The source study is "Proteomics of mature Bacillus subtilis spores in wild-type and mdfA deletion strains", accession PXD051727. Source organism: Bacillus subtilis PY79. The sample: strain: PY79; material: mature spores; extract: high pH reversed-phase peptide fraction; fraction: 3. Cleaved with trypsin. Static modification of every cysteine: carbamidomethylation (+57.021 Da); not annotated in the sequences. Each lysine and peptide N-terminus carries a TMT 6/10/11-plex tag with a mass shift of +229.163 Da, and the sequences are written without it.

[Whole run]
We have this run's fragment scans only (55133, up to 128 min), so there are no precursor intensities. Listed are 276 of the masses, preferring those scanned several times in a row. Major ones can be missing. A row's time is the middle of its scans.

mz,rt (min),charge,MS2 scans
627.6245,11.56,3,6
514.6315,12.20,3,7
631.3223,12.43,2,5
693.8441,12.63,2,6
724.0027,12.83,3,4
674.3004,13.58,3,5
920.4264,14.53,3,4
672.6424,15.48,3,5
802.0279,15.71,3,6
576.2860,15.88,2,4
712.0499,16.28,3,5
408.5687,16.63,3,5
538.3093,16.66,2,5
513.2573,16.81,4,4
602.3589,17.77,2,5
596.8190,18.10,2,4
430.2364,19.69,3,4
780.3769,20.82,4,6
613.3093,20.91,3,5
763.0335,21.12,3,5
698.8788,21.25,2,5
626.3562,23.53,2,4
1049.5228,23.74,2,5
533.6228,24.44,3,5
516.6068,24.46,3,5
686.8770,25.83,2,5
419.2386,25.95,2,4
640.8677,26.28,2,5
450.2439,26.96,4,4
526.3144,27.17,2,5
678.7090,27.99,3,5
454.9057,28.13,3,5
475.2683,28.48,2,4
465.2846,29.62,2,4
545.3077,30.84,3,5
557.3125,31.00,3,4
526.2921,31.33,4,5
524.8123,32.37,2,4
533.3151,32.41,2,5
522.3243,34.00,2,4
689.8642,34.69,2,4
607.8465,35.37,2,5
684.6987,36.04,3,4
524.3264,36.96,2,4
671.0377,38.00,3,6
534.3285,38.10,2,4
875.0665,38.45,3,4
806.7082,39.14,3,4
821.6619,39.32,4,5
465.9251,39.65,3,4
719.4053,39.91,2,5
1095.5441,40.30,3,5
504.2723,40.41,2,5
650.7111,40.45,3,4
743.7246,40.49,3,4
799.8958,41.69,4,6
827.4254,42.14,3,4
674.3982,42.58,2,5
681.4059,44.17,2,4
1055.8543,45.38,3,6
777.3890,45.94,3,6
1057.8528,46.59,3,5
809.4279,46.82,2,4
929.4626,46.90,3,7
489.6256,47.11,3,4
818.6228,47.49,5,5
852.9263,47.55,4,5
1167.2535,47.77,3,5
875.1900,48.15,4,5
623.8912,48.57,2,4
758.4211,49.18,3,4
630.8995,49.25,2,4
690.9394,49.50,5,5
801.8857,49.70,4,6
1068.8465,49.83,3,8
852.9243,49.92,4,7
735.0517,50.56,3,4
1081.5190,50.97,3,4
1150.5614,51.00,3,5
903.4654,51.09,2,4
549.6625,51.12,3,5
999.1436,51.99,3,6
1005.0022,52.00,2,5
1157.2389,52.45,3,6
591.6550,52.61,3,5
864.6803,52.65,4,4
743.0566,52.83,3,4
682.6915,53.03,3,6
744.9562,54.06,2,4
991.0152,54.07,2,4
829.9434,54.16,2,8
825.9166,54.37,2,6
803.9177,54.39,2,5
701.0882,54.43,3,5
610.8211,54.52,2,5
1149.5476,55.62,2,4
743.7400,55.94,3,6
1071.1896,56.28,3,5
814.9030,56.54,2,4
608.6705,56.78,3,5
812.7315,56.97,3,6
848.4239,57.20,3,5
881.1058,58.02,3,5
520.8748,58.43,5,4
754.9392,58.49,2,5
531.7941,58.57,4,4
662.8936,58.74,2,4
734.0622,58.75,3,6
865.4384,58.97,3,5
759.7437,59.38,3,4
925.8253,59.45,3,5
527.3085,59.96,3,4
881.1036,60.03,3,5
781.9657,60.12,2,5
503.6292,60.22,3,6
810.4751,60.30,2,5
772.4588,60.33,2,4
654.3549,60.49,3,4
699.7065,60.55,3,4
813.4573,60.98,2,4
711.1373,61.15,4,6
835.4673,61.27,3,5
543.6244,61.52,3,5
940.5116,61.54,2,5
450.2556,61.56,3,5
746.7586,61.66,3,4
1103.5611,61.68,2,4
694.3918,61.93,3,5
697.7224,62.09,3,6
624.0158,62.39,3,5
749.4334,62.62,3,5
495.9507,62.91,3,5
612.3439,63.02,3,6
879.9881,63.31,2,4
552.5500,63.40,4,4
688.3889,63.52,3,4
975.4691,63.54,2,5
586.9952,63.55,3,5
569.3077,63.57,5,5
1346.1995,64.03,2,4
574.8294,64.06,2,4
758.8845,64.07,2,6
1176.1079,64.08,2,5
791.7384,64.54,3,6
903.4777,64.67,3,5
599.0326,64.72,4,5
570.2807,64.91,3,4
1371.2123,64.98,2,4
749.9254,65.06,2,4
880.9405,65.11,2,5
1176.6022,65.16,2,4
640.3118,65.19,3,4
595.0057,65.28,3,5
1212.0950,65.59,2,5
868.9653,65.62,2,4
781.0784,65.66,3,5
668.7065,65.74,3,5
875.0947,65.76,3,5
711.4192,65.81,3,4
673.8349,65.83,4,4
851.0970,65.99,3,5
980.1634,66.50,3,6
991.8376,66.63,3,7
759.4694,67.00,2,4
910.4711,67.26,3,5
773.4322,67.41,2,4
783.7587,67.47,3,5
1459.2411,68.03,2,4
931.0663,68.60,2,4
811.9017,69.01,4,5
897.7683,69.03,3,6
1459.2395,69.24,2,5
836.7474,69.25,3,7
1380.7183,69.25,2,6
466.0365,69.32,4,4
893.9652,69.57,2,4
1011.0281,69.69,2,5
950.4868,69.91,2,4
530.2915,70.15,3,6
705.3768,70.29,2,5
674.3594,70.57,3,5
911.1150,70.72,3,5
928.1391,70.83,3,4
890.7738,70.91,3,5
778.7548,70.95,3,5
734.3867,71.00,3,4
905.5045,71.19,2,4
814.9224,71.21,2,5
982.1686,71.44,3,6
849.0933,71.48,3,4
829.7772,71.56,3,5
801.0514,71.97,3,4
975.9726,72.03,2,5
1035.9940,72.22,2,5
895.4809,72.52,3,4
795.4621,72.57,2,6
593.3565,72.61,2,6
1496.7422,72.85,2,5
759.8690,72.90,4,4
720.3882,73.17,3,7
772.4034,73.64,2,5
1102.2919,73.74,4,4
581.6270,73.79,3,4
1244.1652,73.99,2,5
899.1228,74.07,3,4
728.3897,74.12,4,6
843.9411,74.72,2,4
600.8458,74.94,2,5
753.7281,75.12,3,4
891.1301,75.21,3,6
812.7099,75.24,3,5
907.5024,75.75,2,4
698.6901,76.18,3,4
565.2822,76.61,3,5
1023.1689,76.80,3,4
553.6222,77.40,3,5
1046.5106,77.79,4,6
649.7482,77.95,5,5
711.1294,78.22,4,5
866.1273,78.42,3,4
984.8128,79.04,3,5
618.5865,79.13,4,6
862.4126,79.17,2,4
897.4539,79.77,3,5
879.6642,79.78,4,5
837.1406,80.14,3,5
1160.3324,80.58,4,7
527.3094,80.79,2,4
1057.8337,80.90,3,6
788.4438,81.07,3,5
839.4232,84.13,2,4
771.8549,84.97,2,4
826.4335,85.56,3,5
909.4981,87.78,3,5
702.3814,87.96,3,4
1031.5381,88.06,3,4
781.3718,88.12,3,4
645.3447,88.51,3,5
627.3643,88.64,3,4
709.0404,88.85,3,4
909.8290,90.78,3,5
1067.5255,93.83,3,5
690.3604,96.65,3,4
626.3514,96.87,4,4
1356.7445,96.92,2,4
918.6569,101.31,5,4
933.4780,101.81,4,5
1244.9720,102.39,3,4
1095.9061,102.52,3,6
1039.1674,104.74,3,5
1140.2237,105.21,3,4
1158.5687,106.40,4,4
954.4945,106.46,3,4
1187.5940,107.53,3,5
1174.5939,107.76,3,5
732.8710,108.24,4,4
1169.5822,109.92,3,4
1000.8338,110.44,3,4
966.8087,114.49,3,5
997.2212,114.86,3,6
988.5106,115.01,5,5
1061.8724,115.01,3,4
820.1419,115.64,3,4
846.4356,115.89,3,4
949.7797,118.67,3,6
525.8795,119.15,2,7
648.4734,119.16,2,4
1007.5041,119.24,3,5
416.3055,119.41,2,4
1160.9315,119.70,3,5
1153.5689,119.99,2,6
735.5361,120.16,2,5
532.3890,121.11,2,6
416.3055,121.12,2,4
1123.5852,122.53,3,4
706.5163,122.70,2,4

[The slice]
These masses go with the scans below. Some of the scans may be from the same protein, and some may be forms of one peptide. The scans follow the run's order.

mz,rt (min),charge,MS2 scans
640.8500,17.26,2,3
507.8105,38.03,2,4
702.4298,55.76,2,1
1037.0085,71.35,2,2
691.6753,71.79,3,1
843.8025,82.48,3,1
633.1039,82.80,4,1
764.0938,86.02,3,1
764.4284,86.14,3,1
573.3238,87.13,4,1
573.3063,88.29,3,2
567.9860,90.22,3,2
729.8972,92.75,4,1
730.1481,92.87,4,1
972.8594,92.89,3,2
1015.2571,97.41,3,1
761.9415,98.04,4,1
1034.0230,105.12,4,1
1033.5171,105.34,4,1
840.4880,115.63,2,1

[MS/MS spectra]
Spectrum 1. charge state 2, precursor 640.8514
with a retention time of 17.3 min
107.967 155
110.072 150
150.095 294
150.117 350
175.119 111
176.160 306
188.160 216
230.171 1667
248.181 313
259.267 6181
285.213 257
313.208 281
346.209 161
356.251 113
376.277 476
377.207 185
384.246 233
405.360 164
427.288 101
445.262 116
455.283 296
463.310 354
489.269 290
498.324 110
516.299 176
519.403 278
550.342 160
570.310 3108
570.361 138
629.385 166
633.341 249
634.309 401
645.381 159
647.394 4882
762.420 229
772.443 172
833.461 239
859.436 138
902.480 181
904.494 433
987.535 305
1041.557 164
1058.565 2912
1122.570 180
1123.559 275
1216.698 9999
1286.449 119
Peaks accounted for:
tag ion: 230.17
y_1: 376.28
b_1: 377.21
b_2-CH4SO: 384.25
b_3-CH4SO: 455.28
y_2: 463.31
y_3: 550.34
b_4-CH4SO: 570.31
y_4-H2O: 629.39
b_4: 634.31
y_4: 647.39
y_5: 762.42
y_6: 833.46
y_7: 904.49
Interpretation: M[+15.9949]AADPSSK - almost certain, 99%

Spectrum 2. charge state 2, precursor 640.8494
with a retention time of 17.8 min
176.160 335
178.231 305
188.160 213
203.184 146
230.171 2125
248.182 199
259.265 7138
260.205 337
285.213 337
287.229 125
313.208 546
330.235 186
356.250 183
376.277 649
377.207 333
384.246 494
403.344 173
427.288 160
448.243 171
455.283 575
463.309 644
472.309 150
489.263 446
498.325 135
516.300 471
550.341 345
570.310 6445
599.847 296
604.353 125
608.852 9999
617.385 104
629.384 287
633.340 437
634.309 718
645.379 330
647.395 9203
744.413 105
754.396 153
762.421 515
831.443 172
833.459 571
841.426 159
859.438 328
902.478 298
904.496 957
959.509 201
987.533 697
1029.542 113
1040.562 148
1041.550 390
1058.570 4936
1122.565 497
Same precursor as scan 1. Recurring here: scan 1's b_4, y_1, y_2, y_3, y_4, y_5, y_6 and y_7.
Peaks accounted for:
tag ion: 230.17
y_1: 376.28
b_1: 377.21
b_2-CH4SO: 384.25
b_2: 448.24
b_3-CH4SO: 455.28
y_2: 463.31
y_3: 550.34
b_4-CH4SO: 570.31
precursor-CH4SO^2: 608.85
y_4-H2O: 629.38
b_4: 634.31
y_4: 647.40
y_5-H2O: 744.41
b_6-CH4SO: 754.40
y_5: 762.42
y_6: 833.46
b_7-CH4SO: 841.43
y_7: 904.50
Interpretation: M[+15.9949]AADPSSK - almost certain, 99%

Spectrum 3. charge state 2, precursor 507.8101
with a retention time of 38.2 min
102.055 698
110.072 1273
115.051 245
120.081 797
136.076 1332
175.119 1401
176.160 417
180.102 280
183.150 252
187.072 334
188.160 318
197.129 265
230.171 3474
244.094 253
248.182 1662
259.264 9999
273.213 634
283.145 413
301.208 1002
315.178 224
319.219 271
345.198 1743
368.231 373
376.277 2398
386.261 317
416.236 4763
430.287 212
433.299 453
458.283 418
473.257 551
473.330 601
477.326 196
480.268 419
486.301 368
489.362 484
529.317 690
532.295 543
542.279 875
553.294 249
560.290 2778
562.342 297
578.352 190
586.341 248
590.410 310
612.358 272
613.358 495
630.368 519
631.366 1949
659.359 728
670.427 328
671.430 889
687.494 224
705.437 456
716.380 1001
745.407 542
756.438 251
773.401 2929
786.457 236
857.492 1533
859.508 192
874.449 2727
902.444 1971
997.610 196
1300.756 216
Peaks accounted for:
y_1: 175.12
tag ion: 230.17
b_1: 345.20
y_3-NH3: 368.23
a_2: 430.29
b_2: 458.28
y_4: 486.30
b_3: 529.32
b_4-H2O: 612.36
b_4: 630.37
y_6: 670.43
Interpretation: DIATPIR - highly likely, 90%

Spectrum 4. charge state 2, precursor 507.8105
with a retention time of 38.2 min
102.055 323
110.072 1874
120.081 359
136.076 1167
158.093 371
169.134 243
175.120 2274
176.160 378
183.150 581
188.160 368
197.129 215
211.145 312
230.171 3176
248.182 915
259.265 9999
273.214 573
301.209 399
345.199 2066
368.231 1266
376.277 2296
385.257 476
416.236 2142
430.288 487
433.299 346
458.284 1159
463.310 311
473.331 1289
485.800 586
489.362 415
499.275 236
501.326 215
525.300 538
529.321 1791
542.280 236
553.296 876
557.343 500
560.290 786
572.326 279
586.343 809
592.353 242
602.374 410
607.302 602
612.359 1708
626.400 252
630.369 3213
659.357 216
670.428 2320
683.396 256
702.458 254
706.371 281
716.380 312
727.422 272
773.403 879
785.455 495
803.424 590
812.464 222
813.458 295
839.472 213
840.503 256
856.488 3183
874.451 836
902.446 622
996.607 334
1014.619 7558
Same precursor as scan 3 and at about the same time. Shared peaks include that scan's b_1, b_2, b_3, b_4, y_1 and y_6.
Peaks accounted for:
y_1-NH3: 158.09
y_1: 175.12
tag ion: 230.17
b_1: 345.20
y_3-NH3: 368.23
y_3: 385.26
a_2: 430.29
b_2: 458.28
a_3: 501.33
b_3: 529.32
y_5: 557.34
a_4: 602.37
b_4-H2O: 612.36
b_4: 630.37
y_6: 670.43
b_5: 727.42
b_6: 840.50
precursor: 1014.62
Interpretation: DIATPIR - almost certain, 99%

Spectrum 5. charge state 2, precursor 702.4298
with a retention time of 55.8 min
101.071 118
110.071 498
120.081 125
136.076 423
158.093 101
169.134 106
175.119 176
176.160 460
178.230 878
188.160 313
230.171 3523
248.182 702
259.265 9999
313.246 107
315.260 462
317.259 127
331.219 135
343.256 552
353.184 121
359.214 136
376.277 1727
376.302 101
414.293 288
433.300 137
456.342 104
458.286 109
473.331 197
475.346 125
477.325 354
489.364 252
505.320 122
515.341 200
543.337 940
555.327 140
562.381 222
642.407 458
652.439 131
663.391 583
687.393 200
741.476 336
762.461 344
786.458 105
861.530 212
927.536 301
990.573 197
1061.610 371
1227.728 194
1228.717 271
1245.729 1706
Peaks accounted for:
tag ion: 230.17
a_1: 315.26
b_1: 343.26
y_1: 376.28
b_2: 414.29
y_2: 477.33
a_3: 515.34
b_3: 543.34
b_4: 642.41
y_4: 663.39
b_5: 741.48
y_5: 762.46
y_6: 861.53
b_7: 927.54
y_7: 990.57
y_8: 1061.61
Interpretation: LAEVVGETK - almost certain, 99%

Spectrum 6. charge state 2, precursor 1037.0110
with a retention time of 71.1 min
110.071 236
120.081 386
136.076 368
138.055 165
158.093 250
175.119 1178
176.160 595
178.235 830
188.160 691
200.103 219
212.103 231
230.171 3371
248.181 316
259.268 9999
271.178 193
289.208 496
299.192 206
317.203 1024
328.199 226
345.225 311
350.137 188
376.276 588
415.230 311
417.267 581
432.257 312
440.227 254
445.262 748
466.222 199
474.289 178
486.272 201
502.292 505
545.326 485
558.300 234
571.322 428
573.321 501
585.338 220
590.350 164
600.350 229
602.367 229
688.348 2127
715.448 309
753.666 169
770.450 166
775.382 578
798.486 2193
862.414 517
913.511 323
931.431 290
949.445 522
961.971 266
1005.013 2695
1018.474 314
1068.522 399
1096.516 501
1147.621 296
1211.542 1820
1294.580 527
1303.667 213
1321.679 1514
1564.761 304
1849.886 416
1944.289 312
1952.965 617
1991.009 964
Peaks accounted for:
imm. F: 120.08
y_1-NH3: 158.09
y_1: 175.12
tag ion: 230.17
y_2-NH3: 271.18
a_1: 289.21
b_1: 317.20
y_3-NH3: 328.20
y_3: 345.23
int(SFD): 350.14
y_4-NH3: 415.23
a_2: 417.27
y_4: 432.26
b_2: 445.26
a_3: 474.29
y_5-NH3: 486.27
a_4: 545.33
b_4: 573.32
y_6-NH3: 585.34
y_6: 602.37
b_5: 688.35
y_7: 715.45
b_6: 775.38
y_8-CH4SO: 798.49
b_7: 862.41
y_9-CH4SO: 913.51
b_8-H2O: 931.43
b_8: 949.45
precursor-CH4SO^2: 1005.01
a_9: 1068.52
b_9: 1096.52
y_11-CH4SO: 1147.62
b_10: 1211.54
b_11-CH4SO: 1294.58
y_13-CH4SO: 1321.68
y_16-CH4SO: 1564.76
Interpretation: SQGADSSSFDM[+15.9949]IVASGLR - almost certain, 99%

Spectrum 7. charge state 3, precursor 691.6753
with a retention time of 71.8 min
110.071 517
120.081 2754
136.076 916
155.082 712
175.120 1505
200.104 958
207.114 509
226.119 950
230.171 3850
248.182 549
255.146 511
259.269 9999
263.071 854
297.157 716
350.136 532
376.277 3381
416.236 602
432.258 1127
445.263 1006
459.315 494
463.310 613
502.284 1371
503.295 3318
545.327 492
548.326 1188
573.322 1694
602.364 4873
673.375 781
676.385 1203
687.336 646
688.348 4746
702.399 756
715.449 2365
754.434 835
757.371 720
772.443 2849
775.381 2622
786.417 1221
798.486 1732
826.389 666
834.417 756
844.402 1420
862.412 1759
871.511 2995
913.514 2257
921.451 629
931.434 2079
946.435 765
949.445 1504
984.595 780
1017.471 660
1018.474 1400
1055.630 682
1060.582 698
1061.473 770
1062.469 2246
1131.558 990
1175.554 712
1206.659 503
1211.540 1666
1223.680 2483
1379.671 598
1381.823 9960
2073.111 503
Same neutral mass as scan 6, in a different charge state. Recurring here: that scan's b_6, b_7, b_8, b_10, y_1, y_4, y_6 and y_7.
Peaks accounted for:
imm. F: 120.08
y_1: 175.12
tag ion: 230.17
int(SFD): 350.14
y_4: 432.26
b_2: 445.26
b_3: 502.28
y_5: 503.30
a_4: 545.33
b_4: 573.32
y_6: 602.36
b_5: 688.35
y_7: 715.45
b_6-H2O: 757.37
b_6: 775.38
y_8-CH4SO: 798.49
a_7: 834.42
b_7-H2O: 844.40
b_7: 862.41
y_9-CH4SO: 913.51
a_8: 921.45
b_8-H2O: 931.43
b_8: 949.45
y_10-CH4SO: 1060.58
b_10: 1211.54
Interpretation: SQGADSSSFDM[+15.9949]IVASGLR - almost certain, 99%

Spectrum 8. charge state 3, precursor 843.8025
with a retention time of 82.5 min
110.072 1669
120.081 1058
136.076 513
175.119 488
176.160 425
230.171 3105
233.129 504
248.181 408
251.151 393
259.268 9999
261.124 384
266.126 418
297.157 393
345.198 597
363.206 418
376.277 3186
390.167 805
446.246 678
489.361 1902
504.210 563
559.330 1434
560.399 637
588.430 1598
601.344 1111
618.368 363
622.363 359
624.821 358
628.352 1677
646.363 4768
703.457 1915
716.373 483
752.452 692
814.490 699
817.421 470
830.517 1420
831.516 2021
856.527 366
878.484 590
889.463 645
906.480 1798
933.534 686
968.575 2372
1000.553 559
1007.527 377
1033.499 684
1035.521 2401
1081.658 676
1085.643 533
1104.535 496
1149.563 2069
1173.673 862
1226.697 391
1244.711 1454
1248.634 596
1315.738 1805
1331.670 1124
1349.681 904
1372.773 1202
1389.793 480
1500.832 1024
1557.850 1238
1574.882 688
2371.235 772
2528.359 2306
Peaks accounted for:
imm. H: 110.07
imm. Y: 136.08
tag ion: 230.17
int(PY-CO): 233.13
int(IH): 251.15
int(PY): 261.12
int(HQ): 266.13
b_1: 345.20
y_1: 376.28
int(PYE): 390.17
b_2: 446.25
y_2: 489.36
int(PYEN): 504.21
b_3: 559.33
y_3: 588.43
a_4: 618.37
b_4-H2O: 628.35
b_4: 646.36
y_4: 703.46
y_5-NH3: 814.49
y_5: 831.52
a_6: 878.48
b_6: 906.48
y_6: 968.58
a_7: 1007.53
b_7: 1035.52
y_7: 1081.66
b_8: 1149.56
b_9: 1248.63
b_10-H2O: 1331.67
b_10: 1349.68
Interpretation: DTLSPYENVTVIHQDVLK - almost certain, 99%
Probably co-isolated: KQNQQSAAGQGQFGTEFASETDAQQVR (4+), giving y_1 175.12, y_5 601.34, y_6 716.37, y_7 817.42, y_9 1033.50, b_5 1085.64, y_10 1104.54

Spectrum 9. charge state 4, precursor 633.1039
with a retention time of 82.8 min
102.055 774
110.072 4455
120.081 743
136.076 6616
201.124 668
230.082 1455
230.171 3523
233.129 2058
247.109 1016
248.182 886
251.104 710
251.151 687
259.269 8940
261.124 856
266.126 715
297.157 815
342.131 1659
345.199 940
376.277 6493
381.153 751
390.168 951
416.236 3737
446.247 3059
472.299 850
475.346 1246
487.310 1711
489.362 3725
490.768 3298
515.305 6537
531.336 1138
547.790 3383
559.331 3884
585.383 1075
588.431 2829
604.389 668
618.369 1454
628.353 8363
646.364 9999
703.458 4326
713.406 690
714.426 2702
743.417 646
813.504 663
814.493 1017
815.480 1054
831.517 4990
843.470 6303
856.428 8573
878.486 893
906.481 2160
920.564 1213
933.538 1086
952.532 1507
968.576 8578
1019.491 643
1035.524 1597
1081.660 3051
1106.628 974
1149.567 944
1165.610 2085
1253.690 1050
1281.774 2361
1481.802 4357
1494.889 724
The same neutral mass as scan 8, in a different charge state and at about the same time. The peaks in common include scan 8's b_8, y_1, y_2, y_3, y_4, y_5, y_6 and y_7.
Peaks accounted for:
imm. E: 102.06
imm. H: 110.07
imm. Y: 136.08
int(LS): 201.12
tag ion: 230.17
int(PY-CO): 233.13
int(IH): 251.15
int(PY): 261.12
int(HQ): 266.13
b_1: 345.20
y_1: 376.28
int(HQD): 381.15
int(PYE): 390.17
b_2: 446.25
y_2: 489.36
a_3: 531.34
b_3: 559.33
y_3: 588.43
a_4: 618.37
b_4-H2O: 628.35
b_4: 646.36
y_4: 703.46
b_5: 743.42
y_5-H2O: 813.50
y_5-NH3: 814.49
y_5: 831.52
a_6: 878.49
b_6: 906.48
y_6: 968.58
b_7: 1035.52
y_7: 1081.66
b_8: 1149.57
y_9: 1281.77
y_11: 1494.89
Interpretation: DTLSPYENVTVIHQDVLK - almost certain, 99%

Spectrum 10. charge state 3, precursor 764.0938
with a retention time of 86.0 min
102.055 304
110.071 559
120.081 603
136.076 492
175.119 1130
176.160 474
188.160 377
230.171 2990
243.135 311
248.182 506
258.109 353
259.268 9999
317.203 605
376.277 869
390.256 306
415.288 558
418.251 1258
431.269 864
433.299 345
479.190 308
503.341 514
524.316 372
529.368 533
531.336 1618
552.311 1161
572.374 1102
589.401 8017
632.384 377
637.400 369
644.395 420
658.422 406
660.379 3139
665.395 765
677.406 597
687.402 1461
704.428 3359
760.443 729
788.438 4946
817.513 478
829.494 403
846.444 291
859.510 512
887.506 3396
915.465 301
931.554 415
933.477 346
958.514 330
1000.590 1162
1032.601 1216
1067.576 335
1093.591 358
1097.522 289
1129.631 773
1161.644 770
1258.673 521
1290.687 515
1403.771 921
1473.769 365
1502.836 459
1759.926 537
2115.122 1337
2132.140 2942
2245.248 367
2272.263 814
Peaks accounted for:
imm. E: 102.06
y_1: 175.12
tag ion: 230.17
int(IE): 243.14
int(EQ): 258.11
b_1: 317.20
a_2: 390.26
int(GK): 415.29
b_2: 418.25
a_3: 503.34
b_3: 531.34
y_3-NH3: 572.37
y_3: 589.40
a_4: 632.38
b_4: 660.38
y_4-NH3: 687.40
y_4: 704.43
a_5: 760.44
b_5: 788.44
y_5: 817.51
a_6: 859.51
b_6: 887.51
y_6: 931.55
b_7: 1000.59
y_7: 1032.60
b_8: 1129.63
y_8: 1161.64
b_9: 1258.67
y_9: 1290.69
y_10: 1403.77
b_11: 1473.77
y_11: 1502.84
Interpretation: STIEQVLEETNIDGKR - almost certain, 99%

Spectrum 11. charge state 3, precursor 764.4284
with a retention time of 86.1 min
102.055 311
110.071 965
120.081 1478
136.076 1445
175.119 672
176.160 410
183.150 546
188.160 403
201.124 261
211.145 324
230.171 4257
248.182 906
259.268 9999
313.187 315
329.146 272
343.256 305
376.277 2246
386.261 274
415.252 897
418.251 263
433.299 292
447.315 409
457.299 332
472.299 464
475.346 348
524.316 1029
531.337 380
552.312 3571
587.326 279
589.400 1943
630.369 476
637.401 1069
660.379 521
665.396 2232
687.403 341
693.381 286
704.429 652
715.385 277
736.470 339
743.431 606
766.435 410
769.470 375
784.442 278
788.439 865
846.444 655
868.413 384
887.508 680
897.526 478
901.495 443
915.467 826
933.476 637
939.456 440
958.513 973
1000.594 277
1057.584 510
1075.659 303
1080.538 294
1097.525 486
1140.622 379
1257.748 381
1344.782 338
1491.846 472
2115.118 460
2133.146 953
Peaks accounted for:
imm. E: 102.06
y_1: 175.12
tag ion: 230.17
b_2: 418.25
b_3: 531.34
y_3: 589.40
b_4: 660.38
y_4-NH3: 687.40
y_10-H2O^2: 693.38
y_4: 704.43
b_5: 788.44
b_6: 887.51
b_7: 1000.59
Interpretation: STIEQVLEETNIDGKR at M+1 - highly likely, 90%

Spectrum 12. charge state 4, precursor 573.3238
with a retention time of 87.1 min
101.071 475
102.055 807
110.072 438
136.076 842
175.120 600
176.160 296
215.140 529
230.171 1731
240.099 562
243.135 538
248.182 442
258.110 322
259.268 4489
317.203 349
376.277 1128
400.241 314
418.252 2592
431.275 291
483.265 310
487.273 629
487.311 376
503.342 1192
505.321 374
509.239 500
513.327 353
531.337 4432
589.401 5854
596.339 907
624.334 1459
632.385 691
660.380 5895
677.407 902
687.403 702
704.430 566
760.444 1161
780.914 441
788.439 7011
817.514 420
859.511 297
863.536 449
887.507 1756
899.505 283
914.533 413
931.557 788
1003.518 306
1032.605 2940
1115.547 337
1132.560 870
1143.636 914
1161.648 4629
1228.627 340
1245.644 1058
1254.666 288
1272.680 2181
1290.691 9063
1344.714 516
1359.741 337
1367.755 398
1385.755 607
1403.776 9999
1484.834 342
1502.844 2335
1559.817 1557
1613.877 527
Same neutral mass as scan 10, in a different charge state. Shared peaks include scan 10's y_4, y_5, y_6, y_7, y_8, y_9, y_10 and y_11.
Peaks accounted for:
imm. Q: 101.07
imm. E: 102.06
y_1: 175.12
int(TI): 215.14
tag ion: 230.17
int(EQ-H2O): 240.10
int(IE): 243.14
int(EQ): 258.11
b_1: 317.20
b_2-H2O: 400.24
b_2: 418.25
a_3: 503.34
b_3-H2O: 513.33
b_3: 531.34
y_3: 589.40
a_4: 632.39
b_4: 660.38
y_4-NH3: 687.40
y_4: 704.43
a_5: 760.44
b_5: 788.44
y_5: 817.51
a_6: 859.51
b_6: 887.51
y_6-NH3: 914.53
y_6: 931.56
y_7: 1032.61
y_8-H2O: 1143.64
y_8: 1161.65
y_9-H2O: 1272.68
y_9: 1290.69
y_10-H2O: 1385.76
y_10: 1403.78
y_11-H2O: 1484.83
y_11: 1502.84
y_12-NH3: 1613.88
Interpretation: STIEQVLEETNIDGKR - almost certain, 99%

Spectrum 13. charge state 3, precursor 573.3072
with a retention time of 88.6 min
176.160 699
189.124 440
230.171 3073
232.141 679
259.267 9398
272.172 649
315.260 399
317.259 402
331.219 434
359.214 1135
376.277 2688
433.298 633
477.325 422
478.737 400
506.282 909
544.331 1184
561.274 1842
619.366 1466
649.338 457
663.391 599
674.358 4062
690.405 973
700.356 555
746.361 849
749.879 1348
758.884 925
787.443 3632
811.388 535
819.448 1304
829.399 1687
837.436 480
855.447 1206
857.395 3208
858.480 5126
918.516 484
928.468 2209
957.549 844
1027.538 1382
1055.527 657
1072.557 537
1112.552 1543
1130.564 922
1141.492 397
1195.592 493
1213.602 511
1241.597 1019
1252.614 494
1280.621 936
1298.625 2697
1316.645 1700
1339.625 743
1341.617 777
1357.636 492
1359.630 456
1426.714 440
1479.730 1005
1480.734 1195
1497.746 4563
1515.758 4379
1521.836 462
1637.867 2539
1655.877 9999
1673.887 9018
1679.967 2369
Peaks accounted for:
tag ion: 230.17
a_1: 331.22
b_1: 359.21
y_1: 376.28
y_2: 477.33
b_2: 506.28
b_3: 619.37
y_4: 663.39
b_4: 690.41
a_5: 829.40
b_5: 857.40
a_7: 1027.54
b_7: 1055.53
b_8: 1112.55
a_9: 1213.60
b_9: 1241.60
Interpretation: EFLAEVVGETK + a calcium ion in place of two protons (+37.947 Da) (site open) - about even, 40% or something unlisted - about even, 60%

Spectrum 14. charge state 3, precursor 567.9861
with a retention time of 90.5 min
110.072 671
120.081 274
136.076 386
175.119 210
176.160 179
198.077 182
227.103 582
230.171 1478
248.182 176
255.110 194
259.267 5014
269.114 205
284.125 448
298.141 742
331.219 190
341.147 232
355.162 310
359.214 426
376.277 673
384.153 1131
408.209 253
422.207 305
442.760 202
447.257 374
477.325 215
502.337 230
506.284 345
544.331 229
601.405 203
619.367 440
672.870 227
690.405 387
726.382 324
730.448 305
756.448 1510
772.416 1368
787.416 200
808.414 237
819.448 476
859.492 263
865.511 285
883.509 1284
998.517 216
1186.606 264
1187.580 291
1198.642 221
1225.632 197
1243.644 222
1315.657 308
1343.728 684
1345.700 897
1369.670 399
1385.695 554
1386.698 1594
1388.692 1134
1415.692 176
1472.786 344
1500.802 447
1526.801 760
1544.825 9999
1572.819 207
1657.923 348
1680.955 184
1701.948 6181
Peaks accounted for: none made
Interpretation: not identified

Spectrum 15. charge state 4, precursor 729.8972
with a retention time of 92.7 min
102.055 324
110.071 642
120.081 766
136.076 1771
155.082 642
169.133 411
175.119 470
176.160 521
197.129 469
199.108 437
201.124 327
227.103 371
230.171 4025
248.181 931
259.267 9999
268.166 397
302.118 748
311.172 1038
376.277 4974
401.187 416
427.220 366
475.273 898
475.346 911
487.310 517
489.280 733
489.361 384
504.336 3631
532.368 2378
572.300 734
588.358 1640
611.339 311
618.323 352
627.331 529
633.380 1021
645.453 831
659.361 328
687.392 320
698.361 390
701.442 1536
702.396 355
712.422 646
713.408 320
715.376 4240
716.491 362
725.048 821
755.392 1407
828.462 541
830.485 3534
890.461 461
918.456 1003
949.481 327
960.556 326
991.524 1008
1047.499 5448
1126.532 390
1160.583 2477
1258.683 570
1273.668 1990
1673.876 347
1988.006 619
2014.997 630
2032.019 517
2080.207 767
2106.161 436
Peaks accounted for:
imm. E: 102.06
imm. Y: 136.08
y_1: 175.12
tag ion: 230.17
int(PGI): 268.17
int(PGM[+15.9949]): 302.12
int(PGM[+15.9949]V): 401.19
int(TVEP): 427.22
b_3: 475.27
y_5: 489.28
b_4: 588.36
y_6: 618.32
b_5: 701.44
y_7: 715.38
y_8: 828.46
b_6: 830.49
y_9: 991.52
y_12: 1258.68
Interpretation: SSAILEPGM[+15.9949]VVTVEPGIYIPETGGVR - highly likely, 90%

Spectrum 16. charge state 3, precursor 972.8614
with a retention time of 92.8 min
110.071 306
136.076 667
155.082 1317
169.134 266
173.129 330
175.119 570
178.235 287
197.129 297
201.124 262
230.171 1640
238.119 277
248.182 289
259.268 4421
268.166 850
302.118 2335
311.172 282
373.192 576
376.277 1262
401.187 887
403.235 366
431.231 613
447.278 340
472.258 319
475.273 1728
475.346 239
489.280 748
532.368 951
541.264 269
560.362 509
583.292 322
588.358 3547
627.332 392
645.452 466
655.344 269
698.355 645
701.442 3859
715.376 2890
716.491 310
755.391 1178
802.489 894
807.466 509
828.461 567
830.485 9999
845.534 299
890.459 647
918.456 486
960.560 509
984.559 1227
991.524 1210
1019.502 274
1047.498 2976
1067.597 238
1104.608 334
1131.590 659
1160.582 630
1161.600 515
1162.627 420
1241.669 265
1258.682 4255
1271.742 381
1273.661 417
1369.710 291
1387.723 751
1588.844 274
The same neutral mass as scan 15, in a different charge state and at about the same time. Shared peaks include that scan's b_5, b_6, y_1, y_5, y_7, y_8, y_9 and y_12.
Peaks accounted for:
imm. Y: 136.08
int(PG): 155.08
int(VT-CO): 173.13
y_1: 175.12
int(VT): 201.12
tag ion: 230.17
int(PGI): 268.17
int(PGM[+15.9949]): 302.12
int(PGM[+15.9949]V): 401.19
int(PGIY): 431.23
a_3: 447.28
y_5-NH3: 472.26
b_3: 475.27
y_5: 489.28
int(PETGGV): 541.26
a_4: 560.36
b_4: 588.36
y_7-NH3: 698.36
b_5: 701.44
y_7: 715.38
a_6: 802.49
y_8: 828.46
b_6: 830.49
b_8: 984.56
y_9: 991.52
b_9-CH4SO: 1067.60
y_10: 1104.61
b_9: 1131.59
y_12: 1258.68
y_13-H2O: 1369.71
y_13: 1387.72
Interpretation: SSAILEPGM[+15.9949]VVTVEPGIYIPETGGVR - almost certain, 99%

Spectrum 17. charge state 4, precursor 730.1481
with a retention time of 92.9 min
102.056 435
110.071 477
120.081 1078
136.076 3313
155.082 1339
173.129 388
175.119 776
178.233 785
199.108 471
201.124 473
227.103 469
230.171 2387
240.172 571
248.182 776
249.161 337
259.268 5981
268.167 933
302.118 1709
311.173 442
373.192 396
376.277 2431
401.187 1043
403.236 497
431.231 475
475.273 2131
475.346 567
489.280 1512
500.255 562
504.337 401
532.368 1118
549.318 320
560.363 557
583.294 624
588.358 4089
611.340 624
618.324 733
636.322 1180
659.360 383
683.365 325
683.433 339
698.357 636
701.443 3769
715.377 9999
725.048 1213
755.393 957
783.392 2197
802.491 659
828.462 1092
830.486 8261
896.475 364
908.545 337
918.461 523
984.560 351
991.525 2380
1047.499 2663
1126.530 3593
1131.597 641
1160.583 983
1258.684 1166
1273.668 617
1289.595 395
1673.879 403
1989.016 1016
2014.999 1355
Peaks accounted for:
imm. E: 102.06
imm. Y: 136.08
int(PG): 155.08
int(VT-CO): 173.13
y_1: 175.12
int(EP-CO): 199.11
int(VT): 201.12
int(EP): 227.10
tag ion: 230.17
int(PGI): 268.17
int(PGM[+15.9949]): 302.12
int(PGM[+15.9949]V): 401.19
int(PGIY): 431.23
b_3: 475.27
y_5: 489.28
int(PGM[+15.9949]VV): 500.26
a_4: 560.36
b_4: 588.36
y_6: 618.32
b_5-H2O: 683.43
y_7-NH3: 698.36
b_5: 701.44
y_7: 715.38
a_6: 802.49
y_8: 828.46
b_6: 830.49
b_8: 984.56
y_9: 991.53
b_9: 1131.60
y_12: 1258.68
Interpretation: SSAILEPGM[+15.9949]VVTVEPGIYIPETGGVR at M+1 - almost certain, 99%

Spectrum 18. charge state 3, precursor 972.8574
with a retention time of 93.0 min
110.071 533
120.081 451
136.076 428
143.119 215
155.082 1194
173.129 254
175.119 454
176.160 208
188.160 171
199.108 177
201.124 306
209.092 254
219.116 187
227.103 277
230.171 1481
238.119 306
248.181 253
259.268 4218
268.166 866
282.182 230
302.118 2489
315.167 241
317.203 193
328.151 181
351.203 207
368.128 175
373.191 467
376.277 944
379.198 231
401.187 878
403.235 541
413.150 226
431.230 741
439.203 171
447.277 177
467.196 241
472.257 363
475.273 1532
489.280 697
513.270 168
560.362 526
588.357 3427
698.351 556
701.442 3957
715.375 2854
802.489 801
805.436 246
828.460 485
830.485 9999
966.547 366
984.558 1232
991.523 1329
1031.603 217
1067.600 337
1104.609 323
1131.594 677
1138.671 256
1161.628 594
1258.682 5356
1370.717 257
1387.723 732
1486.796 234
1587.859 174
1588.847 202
The same neutral mass as scan 15, at another charge and at about the same time. Recurring here: scan 15's b_5, b_6, y_1, y_5, y_7, y_8, y_9 and y_12.
Peaks accounted for:
imm. Y: 136.08
int(PG): 155.08
int(VT-CO): 173.13
y_1: 175.12
int(EP-CO): 199.11
int(VT): 201.12
int(EP-H2O): 209.09
int(EP): 227.10
tag ion: 230.17
int(PGI): 268.17
int(PGM[+15.9949]): 302.12
int(TGGV): 315.17
b_1: 317.20
int(PET): 328.15
int(PGM[+15.9949]V): 401.19
int(PGIY): 431.23
a_3: 447.28
y_5-NH3: 472.26
b_3: 475.27
y_5: 489.28
a_4: 560.36
b_4: 588.36
y_7-NH3: 698.35
b_5: 701.44
y_7: 715.38
a_6: 802.49
y_8: 828.46
b_6: 830.49
b_8-H2O: 966.55
b_8: 984.56
y_9: 991.52
b_9-CH4SO: 1067.60
y_10: 1104.61
b_9: 1131.59
y_11: 1161.63
y_12: 1258.68
y_13: 1387.72
y_14: 1486.80
Interpretation: SSAILEPGM[+15.9949]VVTVEPGIYIPETGGVR - almost certain, 99%

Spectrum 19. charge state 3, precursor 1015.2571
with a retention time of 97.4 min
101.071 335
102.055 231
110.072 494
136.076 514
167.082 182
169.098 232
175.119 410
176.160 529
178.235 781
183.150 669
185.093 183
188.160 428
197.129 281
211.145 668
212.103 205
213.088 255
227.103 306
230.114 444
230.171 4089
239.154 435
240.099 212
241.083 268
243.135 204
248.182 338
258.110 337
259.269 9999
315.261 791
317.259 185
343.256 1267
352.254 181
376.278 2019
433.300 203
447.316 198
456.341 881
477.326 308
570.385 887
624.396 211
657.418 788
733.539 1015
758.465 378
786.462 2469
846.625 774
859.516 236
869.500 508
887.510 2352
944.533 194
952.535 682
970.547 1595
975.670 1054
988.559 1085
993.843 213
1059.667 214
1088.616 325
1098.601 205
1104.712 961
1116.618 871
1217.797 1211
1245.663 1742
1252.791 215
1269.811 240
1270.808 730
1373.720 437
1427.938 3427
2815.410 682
Peaks accounted for:
imm. Q: 101.07
imm. E: 102.06
int(PI-CO): 183.15
int(PI): 211.15
int(TQ-H2O): 212.10
int(EP): 227.10
int(TQ): 230.11
tag ion: 230.17
int(QE-H2O): 240.10
int(LE): 243.14
int(QE): 258.11
a_1: 315.26
b_1: 343.26
y_1: 376.28
b_2: 456.34
b_3: 570.39
b_4: 657.42
y_2: 733.54
a_5: 758.47
b_5: 786.46
y_3: 846.63
a_6: 859.52
b_6-H2O: 869.50
b_6: 887.51
b_7-H2O: 970.55
y_4: 975.67
b_7: 988.56
a_8: 1088.62
b_8-H2O: 1098.60
y_5: 1104.71
b_8: 1116.62
y_6: 1217.80
b_9: 1245.66
b_10: 1373.72
y_8: 1427.94
Interpretation: LINSETTQEQLEPIIEEIKK at M+1 - almost certain, 99%

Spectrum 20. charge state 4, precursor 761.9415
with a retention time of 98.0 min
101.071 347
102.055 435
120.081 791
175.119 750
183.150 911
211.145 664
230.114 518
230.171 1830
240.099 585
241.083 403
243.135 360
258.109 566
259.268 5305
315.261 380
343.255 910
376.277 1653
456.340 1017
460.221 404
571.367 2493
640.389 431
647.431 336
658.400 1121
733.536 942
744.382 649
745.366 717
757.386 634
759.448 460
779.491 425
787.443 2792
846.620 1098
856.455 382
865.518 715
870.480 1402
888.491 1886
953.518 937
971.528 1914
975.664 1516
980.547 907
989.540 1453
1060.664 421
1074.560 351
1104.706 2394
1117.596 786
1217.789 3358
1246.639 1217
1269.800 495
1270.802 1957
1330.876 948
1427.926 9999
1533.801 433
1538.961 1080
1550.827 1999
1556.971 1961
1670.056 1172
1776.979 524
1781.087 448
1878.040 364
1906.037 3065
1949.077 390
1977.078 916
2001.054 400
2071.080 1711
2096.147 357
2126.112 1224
Peaks accounted for:
imm. Q: 101.07
imm. E: 102.06
int(PI-CO): 183.15
int(PI): 211.15
int(TQ): 230.11
tag ion: 230.17
int(QE-H2O): 240.10
int(LE): 243.14
int(QE): 258.11
a_1: 315.26
b_1: 343.26
y_1: 376.28
b_2: 456.34
b_3: 571.37
b_4-H2O: 640.39
b_4: 658.40
y_2: 733.54
a_5: 759.45
b_5: 787.44
y_3: 846.62
b_6-H2O: 870.48
b_6: 888.49
b_7-H2O: 971.53
y_4: 975.66
b_7: 989.54
y_5: 1104.71
b_8: 1117.60
y_6: 1217.79
b_9: 1246.64
y_7: 1330.88
y_8: 1427.93
y_9-H2O: 1538.96
y_9: 1556.97
y_10: 1670.06
y_11-NH3: 1781.09
Interpretation: LIN[+0.9840]SETTQEQLEPIIEEIKK at M+1 - highly likely, 90%

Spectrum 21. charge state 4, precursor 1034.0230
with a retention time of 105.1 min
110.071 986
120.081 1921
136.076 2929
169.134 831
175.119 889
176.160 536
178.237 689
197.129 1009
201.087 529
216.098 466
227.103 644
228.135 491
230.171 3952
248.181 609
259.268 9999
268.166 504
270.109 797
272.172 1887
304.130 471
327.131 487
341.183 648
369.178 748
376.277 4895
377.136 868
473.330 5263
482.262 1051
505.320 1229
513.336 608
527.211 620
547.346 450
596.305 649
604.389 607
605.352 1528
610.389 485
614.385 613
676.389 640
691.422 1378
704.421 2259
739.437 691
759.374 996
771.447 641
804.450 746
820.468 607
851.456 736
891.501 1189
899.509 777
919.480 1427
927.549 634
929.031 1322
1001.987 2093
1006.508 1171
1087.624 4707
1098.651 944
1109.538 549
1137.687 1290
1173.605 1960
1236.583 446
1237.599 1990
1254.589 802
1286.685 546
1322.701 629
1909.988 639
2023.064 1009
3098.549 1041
Peaks accounted for:
imm. F: 120.08
imm. Y: 136.08
tag ion: 230.17
int(PVA): 268.17
y_1: 376.28
y_2: 505.32
b_3: 547.35
y_3: 604.39
b_4: 676.39
y_4: 691.42
b_5: 804.45
y_5: 820.47
y_14^2: 851.46
y_6: 891.50
b_6: 919.48
b_7: 1006.51
y_8: 1087.62
b_9-H2O: 1236.58
b_9: 1254.59
Interpretation: LGFEQN[+0.9840]SM[+15.9949]TYGTYASYSAVISDAELVPVAESVEK at M+2 - highly likely, 90%

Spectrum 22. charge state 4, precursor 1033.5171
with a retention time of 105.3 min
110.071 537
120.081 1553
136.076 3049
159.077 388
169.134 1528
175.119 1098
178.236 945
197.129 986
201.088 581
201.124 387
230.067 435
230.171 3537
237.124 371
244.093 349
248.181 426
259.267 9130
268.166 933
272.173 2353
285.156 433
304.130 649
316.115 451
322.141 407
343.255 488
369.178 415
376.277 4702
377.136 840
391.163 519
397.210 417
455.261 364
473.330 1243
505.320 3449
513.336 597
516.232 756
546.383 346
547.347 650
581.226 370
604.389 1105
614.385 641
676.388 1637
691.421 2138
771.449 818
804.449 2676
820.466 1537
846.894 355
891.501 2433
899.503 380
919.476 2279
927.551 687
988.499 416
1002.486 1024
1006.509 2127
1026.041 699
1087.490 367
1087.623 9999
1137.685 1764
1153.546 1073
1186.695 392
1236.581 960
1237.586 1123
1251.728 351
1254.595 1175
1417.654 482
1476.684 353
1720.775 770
Peaks accounted for:
imm. F: 120.08
imm. Y: 136.08
int(GT): 159.08
int(VP-CO): 169.13
int(VP): 197.13
int(AE): 201.09
int(IS): 201.12
tag ion: 230.17
int(QN[+0.9840]): 244.09
int(PVA): 268.17
int(TYG-H2O): 304.13
int(DAE): 316.12
int(TYG): 322.14
b_1: 343.26
y_1: 376.28
int(PVAE): 397.21
y_2: 505.32
b_3: 547.35
y_3: 604.39
b_4: 676.39
y_4: 691.42
b_5: 804.45
y_5: 820.47
y_6: 891.50
b_6: 919.48
b_7-H2O: 988.50
b_7: 1006.51
y_8: 1087.62
b_8: 1153.55
y_9: 1186.70
b_9-H2O: 1236.58
b_9-H2O 13C: 1237.59
b_9: 1254.60
b_10: 1417.65
b_13-H2O: 1720.78
Interpretation: LGFEQN[+0.9840]SM[+15.9949]TYGTYASYSAVISDAELVPVAESVEK - almost certain, 98%

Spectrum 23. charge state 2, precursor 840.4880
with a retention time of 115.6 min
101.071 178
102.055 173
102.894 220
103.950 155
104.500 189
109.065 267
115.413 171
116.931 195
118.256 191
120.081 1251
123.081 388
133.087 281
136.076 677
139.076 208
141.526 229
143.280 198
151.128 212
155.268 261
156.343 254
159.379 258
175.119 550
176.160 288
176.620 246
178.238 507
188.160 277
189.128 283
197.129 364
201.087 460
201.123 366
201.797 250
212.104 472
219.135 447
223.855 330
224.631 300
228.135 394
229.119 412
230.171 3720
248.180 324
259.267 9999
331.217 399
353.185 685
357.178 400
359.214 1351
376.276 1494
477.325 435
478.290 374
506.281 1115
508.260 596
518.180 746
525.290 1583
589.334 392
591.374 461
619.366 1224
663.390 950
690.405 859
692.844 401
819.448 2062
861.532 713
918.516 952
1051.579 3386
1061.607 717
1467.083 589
Compared with scan 5, the neutral mass is about 276.12 Da heavier. Recurring here: that scan's y_1, y_2, y_4, y_6 and y_8. Shifted by that mass: that scan's b_1 to 619.37 (b_3 here), b_2 to 690.41 (b_4 here), b_3 to 819.45 (b_5 here), b_4 to 918.52 (b_6 here).
Peaks accounted for:
imm. E: 102.06
imm. F: 120.08
tag ion: 230.17
a_1: 331.22
b_1: 359.21
y_1: 376.28
y_2: 477.33
a_2: 478.29
b_2: 506.28
a_3: 591.37
b_3: 619.37
y_4: 663.39
b_4: 690.41
b_5: 819.45
y_6: 861.53
b_6: 918.52
y_8: 1061.61
Interpretation: EFLAEVVGETK - almost certain, 99%

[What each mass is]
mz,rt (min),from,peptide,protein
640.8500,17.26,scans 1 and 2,M[+15.9949]AADPSSK,rsmA
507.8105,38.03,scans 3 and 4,DIATPIR,rsmA
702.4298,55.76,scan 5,LAEVVGETK,cotE
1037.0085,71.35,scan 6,SQGADSSSFDM[+15.9949]IVASGLR,yqhT
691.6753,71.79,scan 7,SQGADSSSFDM[+15.9949]IVASGLR,yqhT
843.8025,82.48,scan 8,DTLSPYENVTVIHQDVLK,rsmA
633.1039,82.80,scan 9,DTLSPYENVTVIHQDVLK,rsmA
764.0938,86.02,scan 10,STIEQVLEETNIDGKR,rsmA
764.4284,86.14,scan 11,STIEQVLEETNIDGKR at M+1,rsmA
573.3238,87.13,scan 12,STIEQVLEETNIDGKR,rsmA
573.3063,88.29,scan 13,EFLAEVVGETK + a calcium ion in place of two protons (+37.947 Da) (site open) (only a guess),"cotE, if the peptide is right"
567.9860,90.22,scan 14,unknown,-
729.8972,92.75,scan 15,SSAILEPGM[+15.9949]VVTVEPGIYIPETGGVR,yqhT
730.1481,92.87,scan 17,SSAILEPGM[+15.9949]VVTVEPGIYIPETGGVR at M+1,yqhT
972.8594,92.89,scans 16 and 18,SSAILEPGM[+15.9949]VVTVEPGIYIPETGGVR,yqhT
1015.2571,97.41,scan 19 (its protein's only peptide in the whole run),LINSETTQEQLEPIIEEIKK at M+1,hepT (rests on one peptide)
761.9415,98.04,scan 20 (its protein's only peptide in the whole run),LIN[+0.9840]SETTQEQLEPIIEEIKK at M+1,hepT (rests on one peptide)
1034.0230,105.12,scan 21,LGFEQN[+0.9840]SM[+15.9949]TYGTYASYSAVISDAELVPVAESVEK at M+2,yqhT
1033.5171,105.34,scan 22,LGFEQN[+0.9840]SM[+15.9949]TYGTYASYSAVISDAELVPVAESVEK,yqhT
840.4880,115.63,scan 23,EFLAEVVGETK,cotE

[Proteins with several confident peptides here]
- Scans 1, 2, 3, 4, 8, 9, 10, 11 and 12: 4 peptides of Ribosomal RNA small subunit methyltransferase A (rsmA, P37468). These scans cover residues 4-10, 88-105, 162-169 and 255-270 of its 292 residues.
- Scans 5 and 23: 2 peptides of Spore coat protein E (cotE, P14016). These scans cover residues 132-142 of its 181 residues. Scan 13 may belong here too.
- Scans 6, 7, 15, 16, 17, 18, 21 and 22: 3 peptides of Uncharacterized peptidase YqhT (yqhT, P54518). These scans cover residues 90-123, 173-190 and 303-328 of its 353 residues.